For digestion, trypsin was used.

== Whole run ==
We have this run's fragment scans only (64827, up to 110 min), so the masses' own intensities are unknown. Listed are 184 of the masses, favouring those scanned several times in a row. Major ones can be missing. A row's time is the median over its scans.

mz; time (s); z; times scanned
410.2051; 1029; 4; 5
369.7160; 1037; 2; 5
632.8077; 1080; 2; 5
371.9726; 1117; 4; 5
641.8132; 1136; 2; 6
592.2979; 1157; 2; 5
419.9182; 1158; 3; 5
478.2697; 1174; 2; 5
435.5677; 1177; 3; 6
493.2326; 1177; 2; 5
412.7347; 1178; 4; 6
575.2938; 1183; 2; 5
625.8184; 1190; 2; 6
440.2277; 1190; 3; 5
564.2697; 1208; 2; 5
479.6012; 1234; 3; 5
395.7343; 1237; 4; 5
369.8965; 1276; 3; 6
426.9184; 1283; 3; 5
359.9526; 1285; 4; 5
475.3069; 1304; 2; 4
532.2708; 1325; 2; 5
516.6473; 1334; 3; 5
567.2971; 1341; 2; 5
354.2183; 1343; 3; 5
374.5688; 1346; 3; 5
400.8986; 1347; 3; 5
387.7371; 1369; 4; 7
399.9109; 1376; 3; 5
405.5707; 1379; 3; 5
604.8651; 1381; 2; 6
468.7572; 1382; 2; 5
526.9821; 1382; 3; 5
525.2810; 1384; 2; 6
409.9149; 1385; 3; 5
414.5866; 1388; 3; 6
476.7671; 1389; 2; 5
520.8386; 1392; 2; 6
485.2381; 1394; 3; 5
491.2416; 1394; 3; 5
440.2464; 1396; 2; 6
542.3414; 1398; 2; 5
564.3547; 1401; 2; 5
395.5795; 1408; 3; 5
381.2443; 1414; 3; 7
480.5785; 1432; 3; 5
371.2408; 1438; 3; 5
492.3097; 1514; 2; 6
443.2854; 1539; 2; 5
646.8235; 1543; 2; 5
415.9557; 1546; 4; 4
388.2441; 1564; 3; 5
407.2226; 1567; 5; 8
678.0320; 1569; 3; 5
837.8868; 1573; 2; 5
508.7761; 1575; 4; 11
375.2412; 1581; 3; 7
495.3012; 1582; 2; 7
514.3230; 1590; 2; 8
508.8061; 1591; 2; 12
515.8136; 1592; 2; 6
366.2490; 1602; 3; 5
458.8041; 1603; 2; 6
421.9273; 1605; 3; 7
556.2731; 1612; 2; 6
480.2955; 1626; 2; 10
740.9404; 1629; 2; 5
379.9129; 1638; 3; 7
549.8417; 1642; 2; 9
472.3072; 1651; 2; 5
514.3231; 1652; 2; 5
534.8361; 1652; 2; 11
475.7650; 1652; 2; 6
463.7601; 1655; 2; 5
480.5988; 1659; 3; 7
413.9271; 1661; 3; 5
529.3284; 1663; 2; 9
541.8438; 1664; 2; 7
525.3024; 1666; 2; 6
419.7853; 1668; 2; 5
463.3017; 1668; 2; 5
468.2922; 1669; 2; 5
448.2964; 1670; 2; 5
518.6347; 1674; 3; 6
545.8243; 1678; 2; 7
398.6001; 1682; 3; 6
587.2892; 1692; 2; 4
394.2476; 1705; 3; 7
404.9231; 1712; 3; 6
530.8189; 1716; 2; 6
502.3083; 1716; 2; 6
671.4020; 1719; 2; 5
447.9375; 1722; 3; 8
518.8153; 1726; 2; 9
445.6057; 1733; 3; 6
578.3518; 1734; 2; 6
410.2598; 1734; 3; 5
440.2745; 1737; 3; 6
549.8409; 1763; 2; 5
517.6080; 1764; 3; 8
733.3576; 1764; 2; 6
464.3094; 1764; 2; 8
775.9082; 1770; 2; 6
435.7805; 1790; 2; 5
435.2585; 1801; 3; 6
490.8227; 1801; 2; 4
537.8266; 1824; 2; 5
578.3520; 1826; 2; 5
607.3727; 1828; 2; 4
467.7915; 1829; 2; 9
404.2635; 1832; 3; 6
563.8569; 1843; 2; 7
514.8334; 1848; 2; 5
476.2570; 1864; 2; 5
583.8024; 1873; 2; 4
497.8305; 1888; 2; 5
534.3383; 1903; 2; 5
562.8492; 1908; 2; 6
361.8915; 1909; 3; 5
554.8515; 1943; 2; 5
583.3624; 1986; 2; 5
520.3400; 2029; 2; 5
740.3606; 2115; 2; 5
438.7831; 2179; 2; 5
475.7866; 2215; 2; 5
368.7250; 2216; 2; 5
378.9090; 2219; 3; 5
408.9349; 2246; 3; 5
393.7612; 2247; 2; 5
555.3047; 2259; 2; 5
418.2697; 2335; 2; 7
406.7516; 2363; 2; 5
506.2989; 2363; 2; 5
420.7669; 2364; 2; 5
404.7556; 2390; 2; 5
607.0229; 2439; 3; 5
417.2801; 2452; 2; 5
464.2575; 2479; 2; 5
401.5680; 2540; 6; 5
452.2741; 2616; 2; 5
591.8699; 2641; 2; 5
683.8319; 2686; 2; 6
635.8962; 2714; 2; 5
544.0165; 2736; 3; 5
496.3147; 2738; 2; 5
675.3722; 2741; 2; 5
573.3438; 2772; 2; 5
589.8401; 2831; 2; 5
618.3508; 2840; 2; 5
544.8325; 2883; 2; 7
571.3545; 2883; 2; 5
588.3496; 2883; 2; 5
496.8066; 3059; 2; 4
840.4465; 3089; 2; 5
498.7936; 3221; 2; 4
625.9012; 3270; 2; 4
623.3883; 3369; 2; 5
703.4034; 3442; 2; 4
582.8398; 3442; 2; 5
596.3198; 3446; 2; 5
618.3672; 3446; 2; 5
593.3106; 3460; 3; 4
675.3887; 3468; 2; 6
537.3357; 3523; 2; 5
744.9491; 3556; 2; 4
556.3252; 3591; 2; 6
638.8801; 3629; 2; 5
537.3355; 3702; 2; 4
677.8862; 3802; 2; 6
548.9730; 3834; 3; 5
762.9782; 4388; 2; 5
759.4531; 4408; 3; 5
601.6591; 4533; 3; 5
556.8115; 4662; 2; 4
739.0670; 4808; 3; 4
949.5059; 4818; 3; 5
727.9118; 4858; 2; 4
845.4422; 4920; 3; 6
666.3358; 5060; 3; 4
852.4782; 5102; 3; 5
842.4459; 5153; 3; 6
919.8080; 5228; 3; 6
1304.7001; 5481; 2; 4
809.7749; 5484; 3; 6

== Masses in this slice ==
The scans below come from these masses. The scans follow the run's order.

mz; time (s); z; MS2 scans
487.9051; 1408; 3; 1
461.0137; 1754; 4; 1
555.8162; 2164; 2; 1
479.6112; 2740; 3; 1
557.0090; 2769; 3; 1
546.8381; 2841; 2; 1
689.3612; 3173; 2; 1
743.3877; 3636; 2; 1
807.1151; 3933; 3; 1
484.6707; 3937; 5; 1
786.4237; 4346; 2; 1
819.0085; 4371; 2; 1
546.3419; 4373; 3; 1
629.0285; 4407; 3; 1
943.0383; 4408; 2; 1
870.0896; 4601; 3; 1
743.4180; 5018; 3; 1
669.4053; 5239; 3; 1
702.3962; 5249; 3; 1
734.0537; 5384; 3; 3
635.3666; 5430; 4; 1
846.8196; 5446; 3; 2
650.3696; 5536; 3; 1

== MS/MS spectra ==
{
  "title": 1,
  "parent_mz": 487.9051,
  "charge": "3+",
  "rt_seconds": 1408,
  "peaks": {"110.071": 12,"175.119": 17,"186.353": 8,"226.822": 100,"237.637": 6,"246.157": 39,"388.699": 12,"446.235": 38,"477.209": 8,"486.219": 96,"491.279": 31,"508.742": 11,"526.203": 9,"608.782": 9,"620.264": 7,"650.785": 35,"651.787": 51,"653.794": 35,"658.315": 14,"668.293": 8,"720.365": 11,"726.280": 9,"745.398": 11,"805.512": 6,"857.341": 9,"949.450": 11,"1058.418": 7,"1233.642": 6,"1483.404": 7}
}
Plausible peptides: none found

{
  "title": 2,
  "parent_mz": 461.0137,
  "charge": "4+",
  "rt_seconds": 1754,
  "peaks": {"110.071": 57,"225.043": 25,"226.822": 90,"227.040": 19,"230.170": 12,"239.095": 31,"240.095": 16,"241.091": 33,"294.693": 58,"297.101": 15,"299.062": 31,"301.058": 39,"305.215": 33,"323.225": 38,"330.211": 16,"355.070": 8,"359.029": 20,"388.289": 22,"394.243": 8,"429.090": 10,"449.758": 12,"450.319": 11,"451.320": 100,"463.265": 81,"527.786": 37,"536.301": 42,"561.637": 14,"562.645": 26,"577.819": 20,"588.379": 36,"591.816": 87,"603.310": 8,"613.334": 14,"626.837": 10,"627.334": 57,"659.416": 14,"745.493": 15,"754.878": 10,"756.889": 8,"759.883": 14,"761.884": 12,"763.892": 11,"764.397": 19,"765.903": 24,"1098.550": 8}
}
Plausible peptides:
* [TMTpro]-MDTRFVQAHK[TMTpro] 90%
Peak labels: 110.071 (immonium H), 294.693 (y2++), 305.215 (whole tag), 330.211 (y3++), 394.243 (y4++), 451.320 (y1), 527.786 (b6++), 588.379 (y2), 591.816 (b7++), 627.334 (b8++), 659.416 (y3)

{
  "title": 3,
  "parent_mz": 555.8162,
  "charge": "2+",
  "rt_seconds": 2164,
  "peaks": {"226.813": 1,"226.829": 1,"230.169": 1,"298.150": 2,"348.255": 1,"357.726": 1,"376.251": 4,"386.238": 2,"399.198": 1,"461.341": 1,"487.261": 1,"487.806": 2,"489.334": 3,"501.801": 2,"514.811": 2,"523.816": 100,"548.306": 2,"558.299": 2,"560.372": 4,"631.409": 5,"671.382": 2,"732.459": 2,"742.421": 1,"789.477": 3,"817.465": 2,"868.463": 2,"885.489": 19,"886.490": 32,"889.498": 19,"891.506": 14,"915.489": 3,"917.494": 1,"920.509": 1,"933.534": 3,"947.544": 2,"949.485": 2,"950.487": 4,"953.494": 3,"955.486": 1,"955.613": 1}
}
Plausible peptides:
* [TMTpro]-ALAATGM[Oxidation]R 90%
Peak labels: 348.255 (a1), 376.251 (b1), 461.341 (a2), 487.261 (y5-CH4SO), 489.334 (b2), 523.816 (prec-CH4SO++), 558.299 (y6-CH4SO), 560.372 (b3), 631.409 (b4), 671.382 (y7-CH4SO), 732.459 (b5), 789.477 (b6)

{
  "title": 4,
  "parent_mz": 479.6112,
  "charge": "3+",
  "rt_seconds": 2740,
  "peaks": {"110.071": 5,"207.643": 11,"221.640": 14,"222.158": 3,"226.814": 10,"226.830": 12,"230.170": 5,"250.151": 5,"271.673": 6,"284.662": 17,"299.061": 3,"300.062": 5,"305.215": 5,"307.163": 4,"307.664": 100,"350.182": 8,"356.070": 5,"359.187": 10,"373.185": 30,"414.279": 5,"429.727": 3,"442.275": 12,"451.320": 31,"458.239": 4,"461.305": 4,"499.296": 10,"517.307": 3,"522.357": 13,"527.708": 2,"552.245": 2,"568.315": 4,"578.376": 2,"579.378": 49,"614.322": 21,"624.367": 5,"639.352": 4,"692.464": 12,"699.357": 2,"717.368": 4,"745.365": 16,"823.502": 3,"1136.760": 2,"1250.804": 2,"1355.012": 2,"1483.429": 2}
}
Plausible peptides:
* [TMTpro]-HGN[Deamidated]MLGAK[TMTpro] 99%
Peak labels: 110.071 (immonium H), 221.640 (b1++), 250.151 (b2++), 305.215 (whole tag), 307.664 (b3++), 373.185 (b4++), 414.279 (a1), 429.727 (b5++), 442.275 (b1), 451.320 (y1), 458.239 (b6++), 499.296 (b2), 522.357 (y2), 579.378 (y3), 614.322 (b3), 692.464 (y4), 717.368 (a4), 745.365 (b4), 823.502 (y5)

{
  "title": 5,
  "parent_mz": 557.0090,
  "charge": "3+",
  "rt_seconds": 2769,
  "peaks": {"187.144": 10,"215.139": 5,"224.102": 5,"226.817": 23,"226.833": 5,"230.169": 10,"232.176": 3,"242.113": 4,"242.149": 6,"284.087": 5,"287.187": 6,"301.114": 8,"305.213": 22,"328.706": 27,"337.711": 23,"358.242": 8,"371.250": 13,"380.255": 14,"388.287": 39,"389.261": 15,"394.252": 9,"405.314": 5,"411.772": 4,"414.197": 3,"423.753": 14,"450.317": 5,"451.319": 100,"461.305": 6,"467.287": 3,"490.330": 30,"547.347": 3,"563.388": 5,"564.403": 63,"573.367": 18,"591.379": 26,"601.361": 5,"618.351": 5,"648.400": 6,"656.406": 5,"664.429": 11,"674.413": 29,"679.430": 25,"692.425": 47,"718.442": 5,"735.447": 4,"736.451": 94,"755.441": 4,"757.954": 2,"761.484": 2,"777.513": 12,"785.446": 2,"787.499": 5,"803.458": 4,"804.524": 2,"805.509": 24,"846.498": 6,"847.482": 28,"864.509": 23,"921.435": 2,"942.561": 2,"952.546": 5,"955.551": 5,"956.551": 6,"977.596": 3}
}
Plausible peptides:
* K[TMTpro]GTTLQGDLK[TMTpro] 98%
Peak labels: 187.144 (internal TL-CO), 215.139 (internal TL), 242.149 (internal LQ), 287.187 (b3-H2O++), 301.114 (internal QGD), 305.213 (whole tag), 337.711 (b4-H2O++), 394.252 (b5-H2O++), 405.314 (a1), 414.197 (internal LQGD), 423.753 (y5-H2O++), 451.319 (y1), 467.287 (b6++), 490.330 (b2), 563.388 (a3), 564.403 (y2), 573.367 (b3-H2O), 591.379 (b3), 664.429 (a4), 674.413 (b4-H2O), 679.430 (y3), 692.425 (b4), 718.442 (y4-H2O), 736.451 (y4), 777.513 (a5), 787.499 (b5-H2O), 805.509 (b5), 846.498 (y5-H2O), 847.482 (y5-NH3), 864.509 (y5), 977.596 (y6)

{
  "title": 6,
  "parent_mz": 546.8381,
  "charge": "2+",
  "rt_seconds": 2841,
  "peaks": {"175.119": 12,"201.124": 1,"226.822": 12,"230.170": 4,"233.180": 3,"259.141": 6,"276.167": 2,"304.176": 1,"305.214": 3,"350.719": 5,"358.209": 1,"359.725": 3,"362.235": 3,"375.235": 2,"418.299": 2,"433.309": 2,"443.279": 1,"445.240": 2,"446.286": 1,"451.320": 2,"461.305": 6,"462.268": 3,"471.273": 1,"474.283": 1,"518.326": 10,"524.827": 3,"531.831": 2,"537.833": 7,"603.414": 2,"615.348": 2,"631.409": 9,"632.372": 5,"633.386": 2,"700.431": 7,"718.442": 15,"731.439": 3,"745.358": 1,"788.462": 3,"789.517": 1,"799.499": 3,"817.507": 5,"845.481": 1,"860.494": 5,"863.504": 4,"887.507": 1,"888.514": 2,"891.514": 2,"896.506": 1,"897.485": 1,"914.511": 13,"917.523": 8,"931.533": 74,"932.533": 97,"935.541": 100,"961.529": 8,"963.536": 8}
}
Plausible peptides:
* [TMTpro]-LNVSVTR 75%
Peak labels: 175.119 (y1), 259.141 (y2-NH3), 276.167 (y2), 305.214 (whole tag), 358.209 (y3-NH3), 375.235 (y3), 418.299 (b1), 445.240 (y4-NH3), 462.268 (y4), 537.833 (prec-H2O++), 603.414 (a3), 631.409 (b3), 700.431 (b4-H2O), 718.442 (b4), 789.517 (a5), 799.499 (b5-H2O), 817.507 (b5)

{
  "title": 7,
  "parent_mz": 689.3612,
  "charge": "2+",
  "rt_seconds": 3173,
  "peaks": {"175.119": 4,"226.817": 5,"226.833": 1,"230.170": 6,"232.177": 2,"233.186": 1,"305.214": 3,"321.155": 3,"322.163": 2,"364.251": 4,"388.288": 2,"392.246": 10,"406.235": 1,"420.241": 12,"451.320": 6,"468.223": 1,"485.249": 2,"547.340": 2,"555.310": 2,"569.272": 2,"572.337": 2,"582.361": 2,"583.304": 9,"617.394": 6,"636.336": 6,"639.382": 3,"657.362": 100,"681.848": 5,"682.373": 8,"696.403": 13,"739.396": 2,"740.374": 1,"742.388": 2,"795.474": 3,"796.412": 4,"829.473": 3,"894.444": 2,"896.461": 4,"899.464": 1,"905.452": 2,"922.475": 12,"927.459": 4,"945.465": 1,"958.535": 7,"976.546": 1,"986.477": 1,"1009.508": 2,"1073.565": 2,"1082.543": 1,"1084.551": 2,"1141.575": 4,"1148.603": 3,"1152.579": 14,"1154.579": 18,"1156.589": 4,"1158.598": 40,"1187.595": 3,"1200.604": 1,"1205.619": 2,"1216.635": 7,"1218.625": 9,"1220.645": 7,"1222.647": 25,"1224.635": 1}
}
Plausible peptides:
* [TMTpro]-SPM[Oxidation]VGTFYR 90%
Peak labels: 175.119 (y1), 305.214 (whole tag), 321.155 (y2-NH3), 322.163 (y5++), 364.251 (a1), 392.246 (b1), 468.223 (y3-NH3), 485.249 (y3), 569.272 (y4-NH3), 572.337 (b3-CH4SO), 636.336 (b3), 657.362 (prec-CH4SO++), 742.388 (y6), 829.473 (b6-CH4SO), 922.475 (y8-CH4SO), 976.546 (b7-CH4SO), 986.477 (y8)
Likely also present: [TMTpro]-DYVGGMK[TMTpro] [z=2] - 451.320 (y1), 582.361 (y2), 583.304 (b2), 639.382 (y3), 682.373 (b3), 696.403 (y4), 739.396 (b4), 795.474 (y5), 796.412 (b5), 927.459 (b6), 958.535 (y6)

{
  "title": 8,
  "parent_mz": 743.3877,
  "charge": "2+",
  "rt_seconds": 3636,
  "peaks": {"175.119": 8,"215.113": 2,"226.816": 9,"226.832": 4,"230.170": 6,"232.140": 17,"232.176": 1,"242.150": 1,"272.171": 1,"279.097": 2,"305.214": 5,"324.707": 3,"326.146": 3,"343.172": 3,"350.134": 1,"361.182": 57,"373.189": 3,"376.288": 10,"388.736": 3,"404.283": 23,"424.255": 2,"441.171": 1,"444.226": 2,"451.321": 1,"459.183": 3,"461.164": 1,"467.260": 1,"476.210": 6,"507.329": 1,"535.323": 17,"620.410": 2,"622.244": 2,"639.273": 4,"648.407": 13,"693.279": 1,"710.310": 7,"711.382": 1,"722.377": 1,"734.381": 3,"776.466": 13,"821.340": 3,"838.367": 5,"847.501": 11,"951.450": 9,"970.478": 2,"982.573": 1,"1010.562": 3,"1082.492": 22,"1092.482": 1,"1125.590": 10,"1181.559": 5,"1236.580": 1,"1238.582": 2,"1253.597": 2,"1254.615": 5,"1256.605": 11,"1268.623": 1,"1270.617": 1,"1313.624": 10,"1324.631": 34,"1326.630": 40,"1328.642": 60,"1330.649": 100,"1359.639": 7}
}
Plausible peptides:
* [TMTpro]-VMLQAYDEGR 99%
Peak labels: 175.119 (y1), 215.113 (y2-NH3), 232.140 (y2), 242.150 (internal LQ), 279.097 (internal YD), 305.214 (whole tag), 343.172 (y3-H2O), 350.134 (internal AYD), 361.182 (y3), 373.189 (internal MLQ), 376.288 (a1), 404.283 (b1), 444.226 (internal MLQA), 459.183 (y4-NH3), 476.210 (y4), 507.329 (a2), 535.323 (b2), 620.410 (a3), 622.244 (y5-NH3), 639.273 (y5), 648.407 (b3), 693.279 (y6-NH3), 710.310 (y6), 734.381 (prec-H2O++), 776.466 (b4), 821.340 (y7-NH3), 838.367 (y7), 847.501 (b5), 951.450 (y8), 982.573 (a6), 1010.562 (b6), 1082.492 (y9), 1125.590 (b7)

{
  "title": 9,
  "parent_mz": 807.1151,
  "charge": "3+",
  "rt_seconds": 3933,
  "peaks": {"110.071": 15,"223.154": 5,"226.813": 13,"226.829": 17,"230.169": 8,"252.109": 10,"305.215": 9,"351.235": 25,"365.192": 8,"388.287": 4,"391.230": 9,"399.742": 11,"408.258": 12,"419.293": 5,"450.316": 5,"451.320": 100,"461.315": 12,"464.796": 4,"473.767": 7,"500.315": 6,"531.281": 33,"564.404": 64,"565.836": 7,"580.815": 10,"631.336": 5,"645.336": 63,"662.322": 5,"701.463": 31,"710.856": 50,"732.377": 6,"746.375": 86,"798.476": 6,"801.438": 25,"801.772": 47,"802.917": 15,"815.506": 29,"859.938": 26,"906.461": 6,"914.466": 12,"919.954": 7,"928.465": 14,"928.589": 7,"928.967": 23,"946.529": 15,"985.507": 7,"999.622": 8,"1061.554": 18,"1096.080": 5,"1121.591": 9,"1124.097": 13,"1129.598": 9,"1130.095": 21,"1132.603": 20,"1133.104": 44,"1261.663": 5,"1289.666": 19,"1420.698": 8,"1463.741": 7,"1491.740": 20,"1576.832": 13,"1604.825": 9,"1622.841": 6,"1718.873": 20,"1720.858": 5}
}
Plausible peptides:
* [TMTpro]-RPVSSDDVEMAINHIK[TMTpro] 70%
* [TMTpro]-RPVSSDDVEMALNHIK[TMTpro] 30%
Peak labels under the best match: 110.071 (immonium H), 252.109 (internal NH), 305.215 (whole tag), 351.235 (y3++), 365.192 (internal INH), 399.742 (y4-NH3++), 408.258 (y4++), 451.320 (y1), 461.315 (b1), 464.796 (y5++), 473.767 (b6++), 500.315 (y6++), 531.281 (b7++), 564.404 (y2), 565.836 (y7++), 580.815 (b8++), 645.336 (b9++), 701.463 (y3), 710.856 (b10++), 746.375 (b11++), 798.476 (y4-NH3), 801.438 (prec-NH3+++), 801.772 (prec-NH3+++ 13C), 802.917 (b12++), 815.506 (y4), 859.938 (b13++), 919.954 (b14-NH3++), 928.465 (b14++), 928.589 (y5), 928.967 (b14++ 13C), 946.529 (b6), 999.622 (y6), 1061.554 (b7), 1261.663 (a9), 1289.666 (b9), 1420.698 (b10), 1463.741 (a11), 1491.740 (b11), 1576.832 (a12), 1604.825 (b12), 1718.873 (b13)

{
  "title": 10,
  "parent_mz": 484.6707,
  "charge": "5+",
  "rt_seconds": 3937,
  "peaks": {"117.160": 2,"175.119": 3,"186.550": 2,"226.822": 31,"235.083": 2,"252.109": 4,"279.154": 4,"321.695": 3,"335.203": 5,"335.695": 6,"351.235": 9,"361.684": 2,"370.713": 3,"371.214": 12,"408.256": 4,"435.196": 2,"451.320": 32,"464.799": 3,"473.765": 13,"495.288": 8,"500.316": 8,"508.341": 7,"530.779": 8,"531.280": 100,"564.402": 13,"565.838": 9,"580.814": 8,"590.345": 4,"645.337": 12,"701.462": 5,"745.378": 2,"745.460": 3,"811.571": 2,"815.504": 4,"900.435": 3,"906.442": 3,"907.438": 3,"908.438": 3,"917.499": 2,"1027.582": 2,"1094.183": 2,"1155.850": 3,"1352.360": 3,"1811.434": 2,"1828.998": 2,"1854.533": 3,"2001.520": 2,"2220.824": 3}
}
Plausible peptides:
* [TMTpro]-RPVSSDDVEMAINHIK[TMTpro] 70%
* [TMTpro]-RPVSSDDVEMALNHIK[TMTpro] 30%
Peak labels under the best match: 252.109 (internal NH), 351.235 (y3++), 408.256 (y4++), 451.320 (y1), 464.799 (y5++), 473.765 (b6++), 500.316 (y6++), 531.280 (b7++), 564.402 (y2), 565.838 (y7++), 580.814 (b8++), 645.337 (b9++), 701.462 (y3), 815.504 (y4)

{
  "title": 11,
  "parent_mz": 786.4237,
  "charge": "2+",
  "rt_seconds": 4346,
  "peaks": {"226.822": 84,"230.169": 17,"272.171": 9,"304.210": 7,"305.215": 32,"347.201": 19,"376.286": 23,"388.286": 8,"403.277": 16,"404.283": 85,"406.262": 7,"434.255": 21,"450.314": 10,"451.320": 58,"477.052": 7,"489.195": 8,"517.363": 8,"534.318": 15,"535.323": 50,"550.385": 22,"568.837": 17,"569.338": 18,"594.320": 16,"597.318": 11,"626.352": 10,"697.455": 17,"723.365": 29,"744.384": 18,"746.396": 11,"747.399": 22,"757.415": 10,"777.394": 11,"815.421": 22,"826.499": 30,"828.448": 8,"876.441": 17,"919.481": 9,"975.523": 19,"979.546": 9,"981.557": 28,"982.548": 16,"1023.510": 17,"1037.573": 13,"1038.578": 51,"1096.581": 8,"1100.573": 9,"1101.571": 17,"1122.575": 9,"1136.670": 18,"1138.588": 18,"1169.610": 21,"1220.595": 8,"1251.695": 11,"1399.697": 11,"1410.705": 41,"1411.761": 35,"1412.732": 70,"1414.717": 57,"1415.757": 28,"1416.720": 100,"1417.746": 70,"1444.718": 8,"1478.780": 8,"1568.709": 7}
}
Plausible peptides:
* [TMTpro]-EYFAPLAEATR 90%
Peak labels: 305.215 (whole tag), 347.201 (y3), 406.262 (a1), 434.255 (b1), 597.318 (b2), 744.384 (b3), 757.415 (y7), 815.421 (b4), 828.448 (y8), 975.523 (y9), 1138.588 (y10)
Likely also present: [TMTpro]-VMPDEFVK[TMTpro] [z=2] - 451.320 (y1), 535.323 (b2), 550.385 (y2), 697.455 (y3), 747.399 (b4), 826.499 (y4), 876.441 (b5), 1023.510 (b6), 1038.578 (y6), 1122.575 (b7), 1169.610 (y7)

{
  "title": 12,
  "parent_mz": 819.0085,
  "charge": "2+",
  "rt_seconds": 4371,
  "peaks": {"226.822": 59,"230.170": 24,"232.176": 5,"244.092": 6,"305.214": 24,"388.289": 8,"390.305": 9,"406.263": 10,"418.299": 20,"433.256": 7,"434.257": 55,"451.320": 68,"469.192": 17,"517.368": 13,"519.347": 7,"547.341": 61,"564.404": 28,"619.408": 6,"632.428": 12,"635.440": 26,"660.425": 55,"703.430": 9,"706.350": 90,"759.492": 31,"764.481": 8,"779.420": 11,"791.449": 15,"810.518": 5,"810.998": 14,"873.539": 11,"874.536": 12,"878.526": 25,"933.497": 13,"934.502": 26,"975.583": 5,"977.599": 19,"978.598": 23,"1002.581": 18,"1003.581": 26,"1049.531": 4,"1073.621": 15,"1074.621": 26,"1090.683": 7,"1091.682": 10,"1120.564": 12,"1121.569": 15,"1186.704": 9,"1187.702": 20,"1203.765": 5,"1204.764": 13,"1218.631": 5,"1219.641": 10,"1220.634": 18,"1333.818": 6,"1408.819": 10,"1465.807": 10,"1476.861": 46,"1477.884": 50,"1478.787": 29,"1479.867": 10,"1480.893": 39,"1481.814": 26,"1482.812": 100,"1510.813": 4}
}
Plausible peptides:
* [TMTpro]-ELIVNEALK[TMTpro] 99%
Peak labels: 305.214 (whole tag), 406.263 (a1), 434.257 (b1), 451.320 (y1), 519.347 (a2), 547.341 (b2), 564.404 (y2), 632.428 (a3), 635.440 (y3), 660.425 (b3), 759.492 (b4), 764.481 (y4), 873.539 (b5), 878.526 (y5), 977.599 (y6), 978.598 (y6 13C), 1002.581 (b6), 1073.621 (b7), 1090.683 (y7), 1186.704 (b8), 1203.765 (y8)

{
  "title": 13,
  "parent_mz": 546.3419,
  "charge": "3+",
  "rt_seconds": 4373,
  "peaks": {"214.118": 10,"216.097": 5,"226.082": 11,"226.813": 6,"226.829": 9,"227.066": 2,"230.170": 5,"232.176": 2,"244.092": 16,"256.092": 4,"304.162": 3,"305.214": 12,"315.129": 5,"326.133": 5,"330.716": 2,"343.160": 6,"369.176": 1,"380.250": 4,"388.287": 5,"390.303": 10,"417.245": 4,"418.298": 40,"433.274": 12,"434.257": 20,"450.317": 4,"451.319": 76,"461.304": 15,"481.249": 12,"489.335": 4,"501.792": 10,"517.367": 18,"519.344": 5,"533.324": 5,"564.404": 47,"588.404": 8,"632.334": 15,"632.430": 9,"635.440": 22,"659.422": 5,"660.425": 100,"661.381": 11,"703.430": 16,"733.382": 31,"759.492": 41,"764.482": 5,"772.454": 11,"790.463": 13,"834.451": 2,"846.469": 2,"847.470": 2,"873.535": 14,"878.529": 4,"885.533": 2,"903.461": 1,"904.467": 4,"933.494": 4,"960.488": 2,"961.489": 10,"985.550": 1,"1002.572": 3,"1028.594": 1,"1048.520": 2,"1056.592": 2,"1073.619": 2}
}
The same neutral mass as scan 12, in a different charge state and at about the same time. Recurring here: that scan's b5, b6, b7, y1, y2, y3, y4 and y5.
Plausible peptides:
* [TMTpro]-ELIVNEALK[TMTpro] 99%
Peak labels: 214.118 (internal VN), 216.097 (internal NE-CO), 226.082 (internal NE-H2O), 244.092 (internal NE), 305.214 (whole tag), 315.129 (internal NEA), 343.160 (internal VNE), 434.257 (b1), 451.319 (y1), 519.344 (a2), 564.404 (y2), 632.430 (a3), 635.440 (y3), 660.425 (b3), 759.492 (b4), 764.482 (y4), 873.535 (b5), 878.529 (y5), 985.550 (b6-NH3), 1002.572 (b6), 1056.592 (b7-NH3), 1073.619 (b7)
Likely also present: [TMTpro]-LVADSITSQLER [z=3] - 304.162 (y2), 417.245 (y3), 517.367 (b2), 588.404 (b3), 632.334 (y5), 703.430 (b4), 733.382 (y6), 790.463 (b5), 846.469 (y7), 933.494 (y8), 1048.520 (y9)

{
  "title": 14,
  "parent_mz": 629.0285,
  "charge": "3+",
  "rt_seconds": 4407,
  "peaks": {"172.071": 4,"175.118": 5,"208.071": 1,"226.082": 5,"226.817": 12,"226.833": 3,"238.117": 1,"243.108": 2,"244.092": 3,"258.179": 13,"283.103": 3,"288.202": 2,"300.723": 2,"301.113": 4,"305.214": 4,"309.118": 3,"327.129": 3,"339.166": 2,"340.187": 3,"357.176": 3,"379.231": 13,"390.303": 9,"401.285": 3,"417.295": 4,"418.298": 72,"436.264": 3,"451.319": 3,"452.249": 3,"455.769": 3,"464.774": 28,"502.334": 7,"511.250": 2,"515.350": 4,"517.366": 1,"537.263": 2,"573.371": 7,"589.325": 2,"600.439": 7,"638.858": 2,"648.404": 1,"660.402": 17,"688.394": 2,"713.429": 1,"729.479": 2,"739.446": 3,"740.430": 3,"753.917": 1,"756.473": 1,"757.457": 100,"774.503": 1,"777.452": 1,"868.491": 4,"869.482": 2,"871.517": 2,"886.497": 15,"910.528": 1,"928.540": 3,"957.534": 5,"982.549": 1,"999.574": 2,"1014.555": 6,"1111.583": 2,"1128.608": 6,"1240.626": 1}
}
Plausible peptides:
* [TMTpro]-LPIENGAEPSATLIR 99%
Peak labels: 172.071 (internal NG), 175.118 (y1), 226.082 (internal EN-H2O), 243.108 (internal NGA), 244.092 (internal EN), 283.103 (internal ENG-H2O), 288.202 (y2), 301.113 (internal ENG), 305.214 (whole tag), 339.166 (internal IEN-H2O), 340.187 (internal PIE), 357.176 (internal IEN), 379.231 (y7++), 390.303 (a1), 401.285 (y3), 418.298 (b1), 502.334 (y4), 511.250 (internal PIENG), 515.350 (b2), 573.371 (y5), 600.439 (a3), 660.402 (y6), 739.446 (y7-H2O), 740.430 (y7-NH3), 757.457 (y7), 868.491 (y8-H2O), 871.517 (b5), 886.497 (y8), 910.528 (b6-H2O), 928.540 (b6), 957.534 (y9), 982.549 (b7-NH3), 999.574 (b7), 1014.555 (y10), 1111.583 (b8-NH3)

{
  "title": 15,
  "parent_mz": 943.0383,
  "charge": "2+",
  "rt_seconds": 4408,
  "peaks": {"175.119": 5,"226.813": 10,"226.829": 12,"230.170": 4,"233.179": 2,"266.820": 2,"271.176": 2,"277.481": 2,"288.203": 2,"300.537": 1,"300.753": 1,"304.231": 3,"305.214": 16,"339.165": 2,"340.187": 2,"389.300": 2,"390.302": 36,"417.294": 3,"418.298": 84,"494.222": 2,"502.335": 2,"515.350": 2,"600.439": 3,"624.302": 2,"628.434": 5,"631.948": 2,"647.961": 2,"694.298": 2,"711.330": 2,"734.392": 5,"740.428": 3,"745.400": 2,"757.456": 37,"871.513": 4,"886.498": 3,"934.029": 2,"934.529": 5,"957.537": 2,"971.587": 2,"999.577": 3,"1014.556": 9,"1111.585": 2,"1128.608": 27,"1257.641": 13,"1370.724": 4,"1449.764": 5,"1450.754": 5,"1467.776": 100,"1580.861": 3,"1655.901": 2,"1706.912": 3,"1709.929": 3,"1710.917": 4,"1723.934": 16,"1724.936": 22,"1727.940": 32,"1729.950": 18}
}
The same neutral mass as scan 14, at another charge and at about the same time. The peaks in common include scan 14's b7, y1, y2, y4, y7, y8, y9 and y10.
Plausible peptides:
* [TMTpro]-LPIENGAEPSATLIR 99%
Peak labels: 175.119 (y1), 271.176 (y2-NH3), 288.203 (y2), 305.214 (whole tag), 340.187 (internal PIE), 390.302 (a1), 418.298 (b1), 502.335 (y4), 515.350 (b2), 600.439 (a3), 628.434 (b3), 734.392 (y14++), 740.428 (y7-NH3), 757.456 (y7), 871.513 (b5), 886.498 (y8), 934.029 (prec-H2O++), 934.529 (prec-NH3++), 957.537 (y9), 971.587 (a7), 999.577 (b7), 1014.556 (y10), 1111.585 (b8-NH3), 1257.641 (y12), 1370.724 (y13), 1449.764 (y14-H2O), 1450.754 (y14-NH3), 1467.776 (y14)

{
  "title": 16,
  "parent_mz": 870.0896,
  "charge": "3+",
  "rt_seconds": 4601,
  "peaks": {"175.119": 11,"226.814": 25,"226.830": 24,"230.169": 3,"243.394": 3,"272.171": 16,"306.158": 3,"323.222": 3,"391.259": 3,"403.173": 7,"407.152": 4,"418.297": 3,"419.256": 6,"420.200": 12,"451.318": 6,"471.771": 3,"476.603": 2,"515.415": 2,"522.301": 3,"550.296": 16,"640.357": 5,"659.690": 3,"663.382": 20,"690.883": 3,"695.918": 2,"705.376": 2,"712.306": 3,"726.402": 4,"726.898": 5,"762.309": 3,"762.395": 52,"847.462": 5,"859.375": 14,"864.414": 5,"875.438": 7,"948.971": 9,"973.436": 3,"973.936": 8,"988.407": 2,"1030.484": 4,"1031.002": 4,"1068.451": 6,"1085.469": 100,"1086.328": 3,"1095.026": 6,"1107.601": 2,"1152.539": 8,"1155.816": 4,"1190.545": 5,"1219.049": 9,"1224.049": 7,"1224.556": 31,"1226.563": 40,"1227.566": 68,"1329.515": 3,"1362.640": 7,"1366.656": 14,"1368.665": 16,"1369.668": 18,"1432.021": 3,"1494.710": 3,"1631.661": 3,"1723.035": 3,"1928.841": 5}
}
Plausible peptides:
* [TMTpro]-NMLPSLYREDPEFYENMR 99%
Peak labels: 175.119 (y1), 306.158 (y2), 391.259 (a1), 403.173 (y3-NH3), 407.152 (internal YEN), 419.256 (b1), 420.200 (y3), 522.301 (a2), 550.296 (b2), 640.357 (b8++), 663.382 (b3), 712.306 (y5), 762.395 (b10++), 847.462 (b5), 859.375 (y6), 864.414 (prec-NH3+++), 875.438 (b12++), 948.971 (b13++), 973.436 (y15++), 988.407 (y7), 1068.451 (y8-NH3), 1085.469 (y8), 1095.026 (b15++), 1631.661 (y12-NH3), 1928.841 (y15-NH3)

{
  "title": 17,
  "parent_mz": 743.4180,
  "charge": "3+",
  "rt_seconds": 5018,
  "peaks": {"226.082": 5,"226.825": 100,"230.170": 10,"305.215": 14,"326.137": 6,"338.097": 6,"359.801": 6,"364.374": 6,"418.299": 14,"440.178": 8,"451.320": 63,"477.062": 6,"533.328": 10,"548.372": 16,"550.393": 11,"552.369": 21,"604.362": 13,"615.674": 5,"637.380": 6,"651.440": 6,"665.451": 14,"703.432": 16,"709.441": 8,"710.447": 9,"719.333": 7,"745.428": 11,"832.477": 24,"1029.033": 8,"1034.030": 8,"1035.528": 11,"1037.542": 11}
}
Plausible peptides:
* [TMTpro]-LDAVEFDNLNQLTK[TMTpro] 98%
Peak labels: 305.215 (whole tag), 418.299 (b1), 451.320 (y1), 533.328 (b2), 552.369 (y2), 604.362 (b3), 665.451 (y3), 703.432 (b4), 832.477 (b5)

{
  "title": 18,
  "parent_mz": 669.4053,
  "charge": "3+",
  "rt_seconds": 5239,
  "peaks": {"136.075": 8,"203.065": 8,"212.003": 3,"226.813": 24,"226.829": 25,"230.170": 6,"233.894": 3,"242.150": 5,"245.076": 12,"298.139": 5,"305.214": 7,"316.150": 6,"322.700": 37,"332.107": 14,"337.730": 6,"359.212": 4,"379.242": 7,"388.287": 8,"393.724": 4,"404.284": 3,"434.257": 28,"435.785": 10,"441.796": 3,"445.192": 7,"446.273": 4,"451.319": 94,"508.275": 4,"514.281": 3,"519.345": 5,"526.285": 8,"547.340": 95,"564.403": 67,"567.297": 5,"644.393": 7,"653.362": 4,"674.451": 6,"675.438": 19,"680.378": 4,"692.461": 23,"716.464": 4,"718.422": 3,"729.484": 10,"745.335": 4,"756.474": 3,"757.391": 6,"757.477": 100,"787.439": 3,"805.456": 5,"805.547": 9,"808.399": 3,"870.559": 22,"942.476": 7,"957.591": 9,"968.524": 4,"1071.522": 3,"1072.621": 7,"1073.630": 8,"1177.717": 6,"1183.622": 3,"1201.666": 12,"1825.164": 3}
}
Plausible peptides:
* [TMTpro]-EIPILSDELQLK[TMTpro] 99%
Peak labels: 203.065 (internal SD), 242.150 (internal LQ), 245.076 (internal DE), 298.139 (internal LSD-H2O), 305.214 (whole tag), 316.150 (internal LSD), 332.107 (internal SDE), 434.257 (b1), 445.192 (internal LSDE), 451.319 (y1), 519.345 (a2), 526.285 (internal PILSD), 547.340 (b2), 564.403 (y2), 644.393 (b3), 674.451 (y3-H2O), 675.438 (y3-NH3), 692.461 (y3), 729.484 (a4), 757.477 (b4), 805.547 (y4), 870.559 (b5), 957.591 (b6), 1072.621 (b7), 1073.630 (b7 13C), 1201.666 (b8)

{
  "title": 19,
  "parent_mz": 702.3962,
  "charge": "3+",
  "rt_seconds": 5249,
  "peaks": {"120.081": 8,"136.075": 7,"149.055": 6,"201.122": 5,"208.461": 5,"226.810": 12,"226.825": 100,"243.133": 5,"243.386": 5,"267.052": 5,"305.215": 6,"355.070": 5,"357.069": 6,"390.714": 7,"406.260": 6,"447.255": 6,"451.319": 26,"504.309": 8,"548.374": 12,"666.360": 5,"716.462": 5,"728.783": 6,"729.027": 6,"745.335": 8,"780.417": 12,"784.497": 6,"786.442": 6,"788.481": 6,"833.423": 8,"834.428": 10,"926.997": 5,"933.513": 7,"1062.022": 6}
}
Plausible peptides: no reliable match

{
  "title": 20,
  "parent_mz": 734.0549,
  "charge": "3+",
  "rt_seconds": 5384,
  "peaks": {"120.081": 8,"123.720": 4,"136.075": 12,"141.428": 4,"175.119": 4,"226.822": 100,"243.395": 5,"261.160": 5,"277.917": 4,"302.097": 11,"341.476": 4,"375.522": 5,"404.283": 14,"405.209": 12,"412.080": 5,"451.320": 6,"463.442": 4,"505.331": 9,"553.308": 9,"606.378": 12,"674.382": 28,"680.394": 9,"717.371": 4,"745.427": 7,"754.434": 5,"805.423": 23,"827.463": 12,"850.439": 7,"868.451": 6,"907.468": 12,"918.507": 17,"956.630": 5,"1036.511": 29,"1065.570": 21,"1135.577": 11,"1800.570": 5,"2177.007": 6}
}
Plausible peptides:
* [TMTpro]-VTTEN[Deamidated]GEVFLMGLVTER 95%
Peak labels: 120.081 (immonium F), 175.119 (y1), 261.160 (internal FL), 302.097 (internal EN[Deamidated]G), 404.283 (b1), 405.209 (y3), 505.331 (b2), 606.378 (b3), 674.382 (y6), 805.423 (y7), 850.439 (b5), 907.468 (b6), 918.507 (y8), 1036.511 (b7), 1065.570 (y9), 1135.577 (b8)

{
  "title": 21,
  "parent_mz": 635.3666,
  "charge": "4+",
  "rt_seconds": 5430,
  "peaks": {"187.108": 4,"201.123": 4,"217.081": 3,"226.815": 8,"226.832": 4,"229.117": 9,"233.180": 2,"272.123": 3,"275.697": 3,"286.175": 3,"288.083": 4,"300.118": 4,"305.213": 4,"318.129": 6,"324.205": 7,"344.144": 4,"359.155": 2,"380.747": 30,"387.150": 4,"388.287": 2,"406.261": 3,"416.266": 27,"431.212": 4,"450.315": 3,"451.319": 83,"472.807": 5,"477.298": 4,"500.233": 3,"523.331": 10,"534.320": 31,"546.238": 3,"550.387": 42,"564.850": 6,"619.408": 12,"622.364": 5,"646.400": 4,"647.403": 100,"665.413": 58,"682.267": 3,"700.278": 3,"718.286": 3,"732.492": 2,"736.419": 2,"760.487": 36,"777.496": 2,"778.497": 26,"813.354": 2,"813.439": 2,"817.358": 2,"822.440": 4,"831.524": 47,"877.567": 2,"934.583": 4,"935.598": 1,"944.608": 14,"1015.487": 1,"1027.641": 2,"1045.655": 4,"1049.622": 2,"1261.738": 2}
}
Plausible peptides:
* [TMTpro]-TAGIIALTTDLDDGVIDVK[TMTpro] 99%
Peak labels: 201.123 (internal DL-CO), 217.081 (internal TD), 229.117 (internal DL), 272.123 (internal DGV), 275.697 (y2++), 286.175 (internal ALT), 288.083 (internal DDG), 300.118 (internal TTD-H2O), 305.213 (whole tag), 318.129 (internal TTD), 324.205 (y3-H2O++), 344.144 (internal DLD), 380.747 (y4-H2O++), 387.150 (internal DDGV), 406.261 (b1), 431.212 (internal LTTD), 451.319 (y1), 477.298 (b2), 534.320 (b3), 550.387 (y2), 619.408 (a4), 647.403 (b4), 665.413 (y3), 732.492 (a5), 760.487 (b5), 778.497 (y4), 831.524 (b6), 877.567 (y5), 934.583 (y6), 944.608 (b7), 1027.641 (b8-H2O), 1045.655 (b8), 1049.622 (y7), 1261.738 (b10)

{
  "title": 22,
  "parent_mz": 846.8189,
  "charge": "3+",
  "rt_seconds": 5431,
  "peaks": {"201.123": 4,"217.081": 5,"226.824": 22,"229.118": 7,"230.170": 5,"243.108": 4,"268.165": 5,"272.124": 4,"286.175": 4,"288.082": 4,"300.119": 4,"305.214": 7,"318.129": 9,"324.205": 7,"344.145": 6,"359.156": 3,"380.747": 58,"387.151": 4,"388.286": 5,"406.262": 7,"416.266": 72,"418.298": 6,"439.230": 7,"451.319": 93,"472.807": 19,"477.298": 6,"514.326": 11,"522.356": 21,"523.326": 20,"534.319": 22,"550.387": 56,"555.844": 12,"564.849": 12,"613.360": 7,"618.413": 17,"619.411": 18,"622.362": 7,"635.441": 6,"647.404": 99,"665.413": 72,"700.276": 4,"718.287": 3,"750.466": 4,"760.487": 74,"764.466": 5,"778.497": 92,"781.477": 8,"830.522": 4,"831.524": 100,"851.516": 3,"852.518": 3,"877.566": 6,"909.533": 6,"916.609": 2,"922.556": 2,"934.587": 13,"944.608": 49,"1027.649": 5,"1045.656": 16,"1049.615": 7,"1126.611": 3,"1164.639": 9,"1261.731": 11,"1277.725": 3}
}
Same neutral mass as scan 21, at another charge and at about the same time. Recurring here: that scan's b10, y1, y2, y3, y4, y5, y6 and y7.
Plausible peptides:
* [TMTpro]-TAGIIALTTDLDDGVIDVK[TMTpro] 99%
Peak labels: 201.123 (internal DL-CO), 217.081 (internal TD), 229.118 (internal DL), 268.165 (internal ALT-H2O), 272.124 (internal DGV), 286.175 (internal ALT), 288.082 (internal DDG), 300.119 (internal TTD-H2O), 305.214 (whole tag), 318.129 (internal TTD), 324.205 (y3-H2O++), 344.145 (internal DLD), 380.747 (y4-H2O++), 387.151 (internal DDGV), 406.262 (b1), 451.319 (y1), 477.298 (b2), 534.319 (b3), 550.387 (y2), 619.411 (a4), 647.404 (b4), 665.413 (y3), 760.487 (b5), 778.497 (y4), 831.524 (b6), 877.566 (y5), 916.609 (a7), 934.587 (y6), 944.608 (b7), 1027.649 (b8-H2O), 1045.656 (b8), 1049.615 (y7), 1164.639 (y8), 1261.731 (b10), 1277.725 (y9)

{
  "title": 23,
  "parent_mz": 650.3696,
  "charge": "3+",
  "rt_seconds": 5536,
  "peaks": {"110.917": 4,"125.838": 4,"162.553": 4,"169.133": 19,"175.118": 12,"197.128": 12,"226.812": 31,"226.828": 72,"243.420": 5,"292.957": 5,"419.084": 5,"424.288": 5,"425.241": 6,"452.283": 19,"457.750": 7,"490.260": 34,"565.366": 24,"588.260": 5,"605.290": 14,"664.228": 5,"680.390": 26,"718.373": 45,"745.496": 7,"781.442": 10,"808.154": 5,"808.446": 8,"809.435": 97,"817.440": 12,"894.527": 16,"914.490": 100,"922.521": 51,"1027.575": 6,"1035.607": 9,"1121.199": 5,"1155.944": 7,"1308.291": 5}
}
Plausible peptides:
* [TMTpro]-FIN[Deamidated]ELLPVIDSLDR 99%
Peak labels: 169.133 (internal PV-CO), 175.118 (y1), 197.128 (internal PV), 424.288 (a1), 425.241 (internal PVID), 452.283 (b1), 457.750 (y8++), 490.260 (y4), 565.366 (b2), 588.260 (y5-NH3), 605.290 (y5), 680.390 (b3), 718.373 (y6), 781.442 (a4), 809.435 (b4), 817.440 (y7), 894.527 (a5), 914.490 (y8), 922.521 (b5), 1027.575 (y9), 1035.607 (b6)

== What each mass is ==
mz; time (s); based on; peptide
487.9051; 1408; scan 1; not assigned
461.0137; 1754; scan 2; [TMTpro]-MDTRFVQAHK[TMTpro]
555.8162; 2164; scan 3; [TMTpro]-ALAATGM[Oxidation]R
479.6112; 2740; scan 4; [TMTpro]-HGN[Deamidated]MLGAK[TMTpro]
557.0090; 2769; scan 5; K[TMTpro]GTTLQGDLK[TMTpro]
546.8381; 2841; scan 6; [TMTpro]-LNVSVTR (uncertain)
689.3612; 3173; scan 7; [TMTpro]-SPM[Oxidation]VGTFYR
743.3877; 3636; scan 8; [TMTpro]-VMLQAYDEGR
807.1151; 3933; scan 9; [TMTpro]-RPVSSDDVEMAINHIK[TMTpro] (I or L uncertain)
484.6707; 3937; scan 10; [TMTpro]-RPVSSDDVEMAINHIK[TMTpro] (I or L uncertain)
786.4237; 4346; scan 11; [TMTpro]-EYFAPLAEATR
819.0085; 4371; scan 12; [TMTpro]-ELIVNEALK[TMTpro]
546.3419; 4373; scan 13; [TMTpro]-ELIVNEALK[TMTpro]
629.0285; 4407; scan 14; [TMTpro]-LPIENGAEPSATLIR
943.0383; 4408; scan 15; [TMTpro]-LPIENGAEPSATLIR
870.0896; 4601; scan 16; [TMTpro]-NMLPSLYREDPEFYENMR
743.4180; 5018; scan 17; [TMTpro]-LDAVEFDNLNQLTK[TMTpro]
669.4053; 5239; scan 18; [TMTpro]-EIPILSDELQLK[TMTpro]
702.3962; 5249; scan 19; not assigned
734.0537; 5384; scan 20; [TMTpro]-VTTEN[Deamidated]GEVFLMGLVTER
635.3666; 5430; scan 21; [TMTpro]-TAGIIALTTDLDDGVIDVK[TMTpro]
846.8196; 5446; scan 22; [TMTpro]-TAGIIALTTDLDDGVIDVK[TMTpro]
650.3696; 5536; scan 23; [TMTpro]-FIN[Deamidated]ELLPVIDSLDR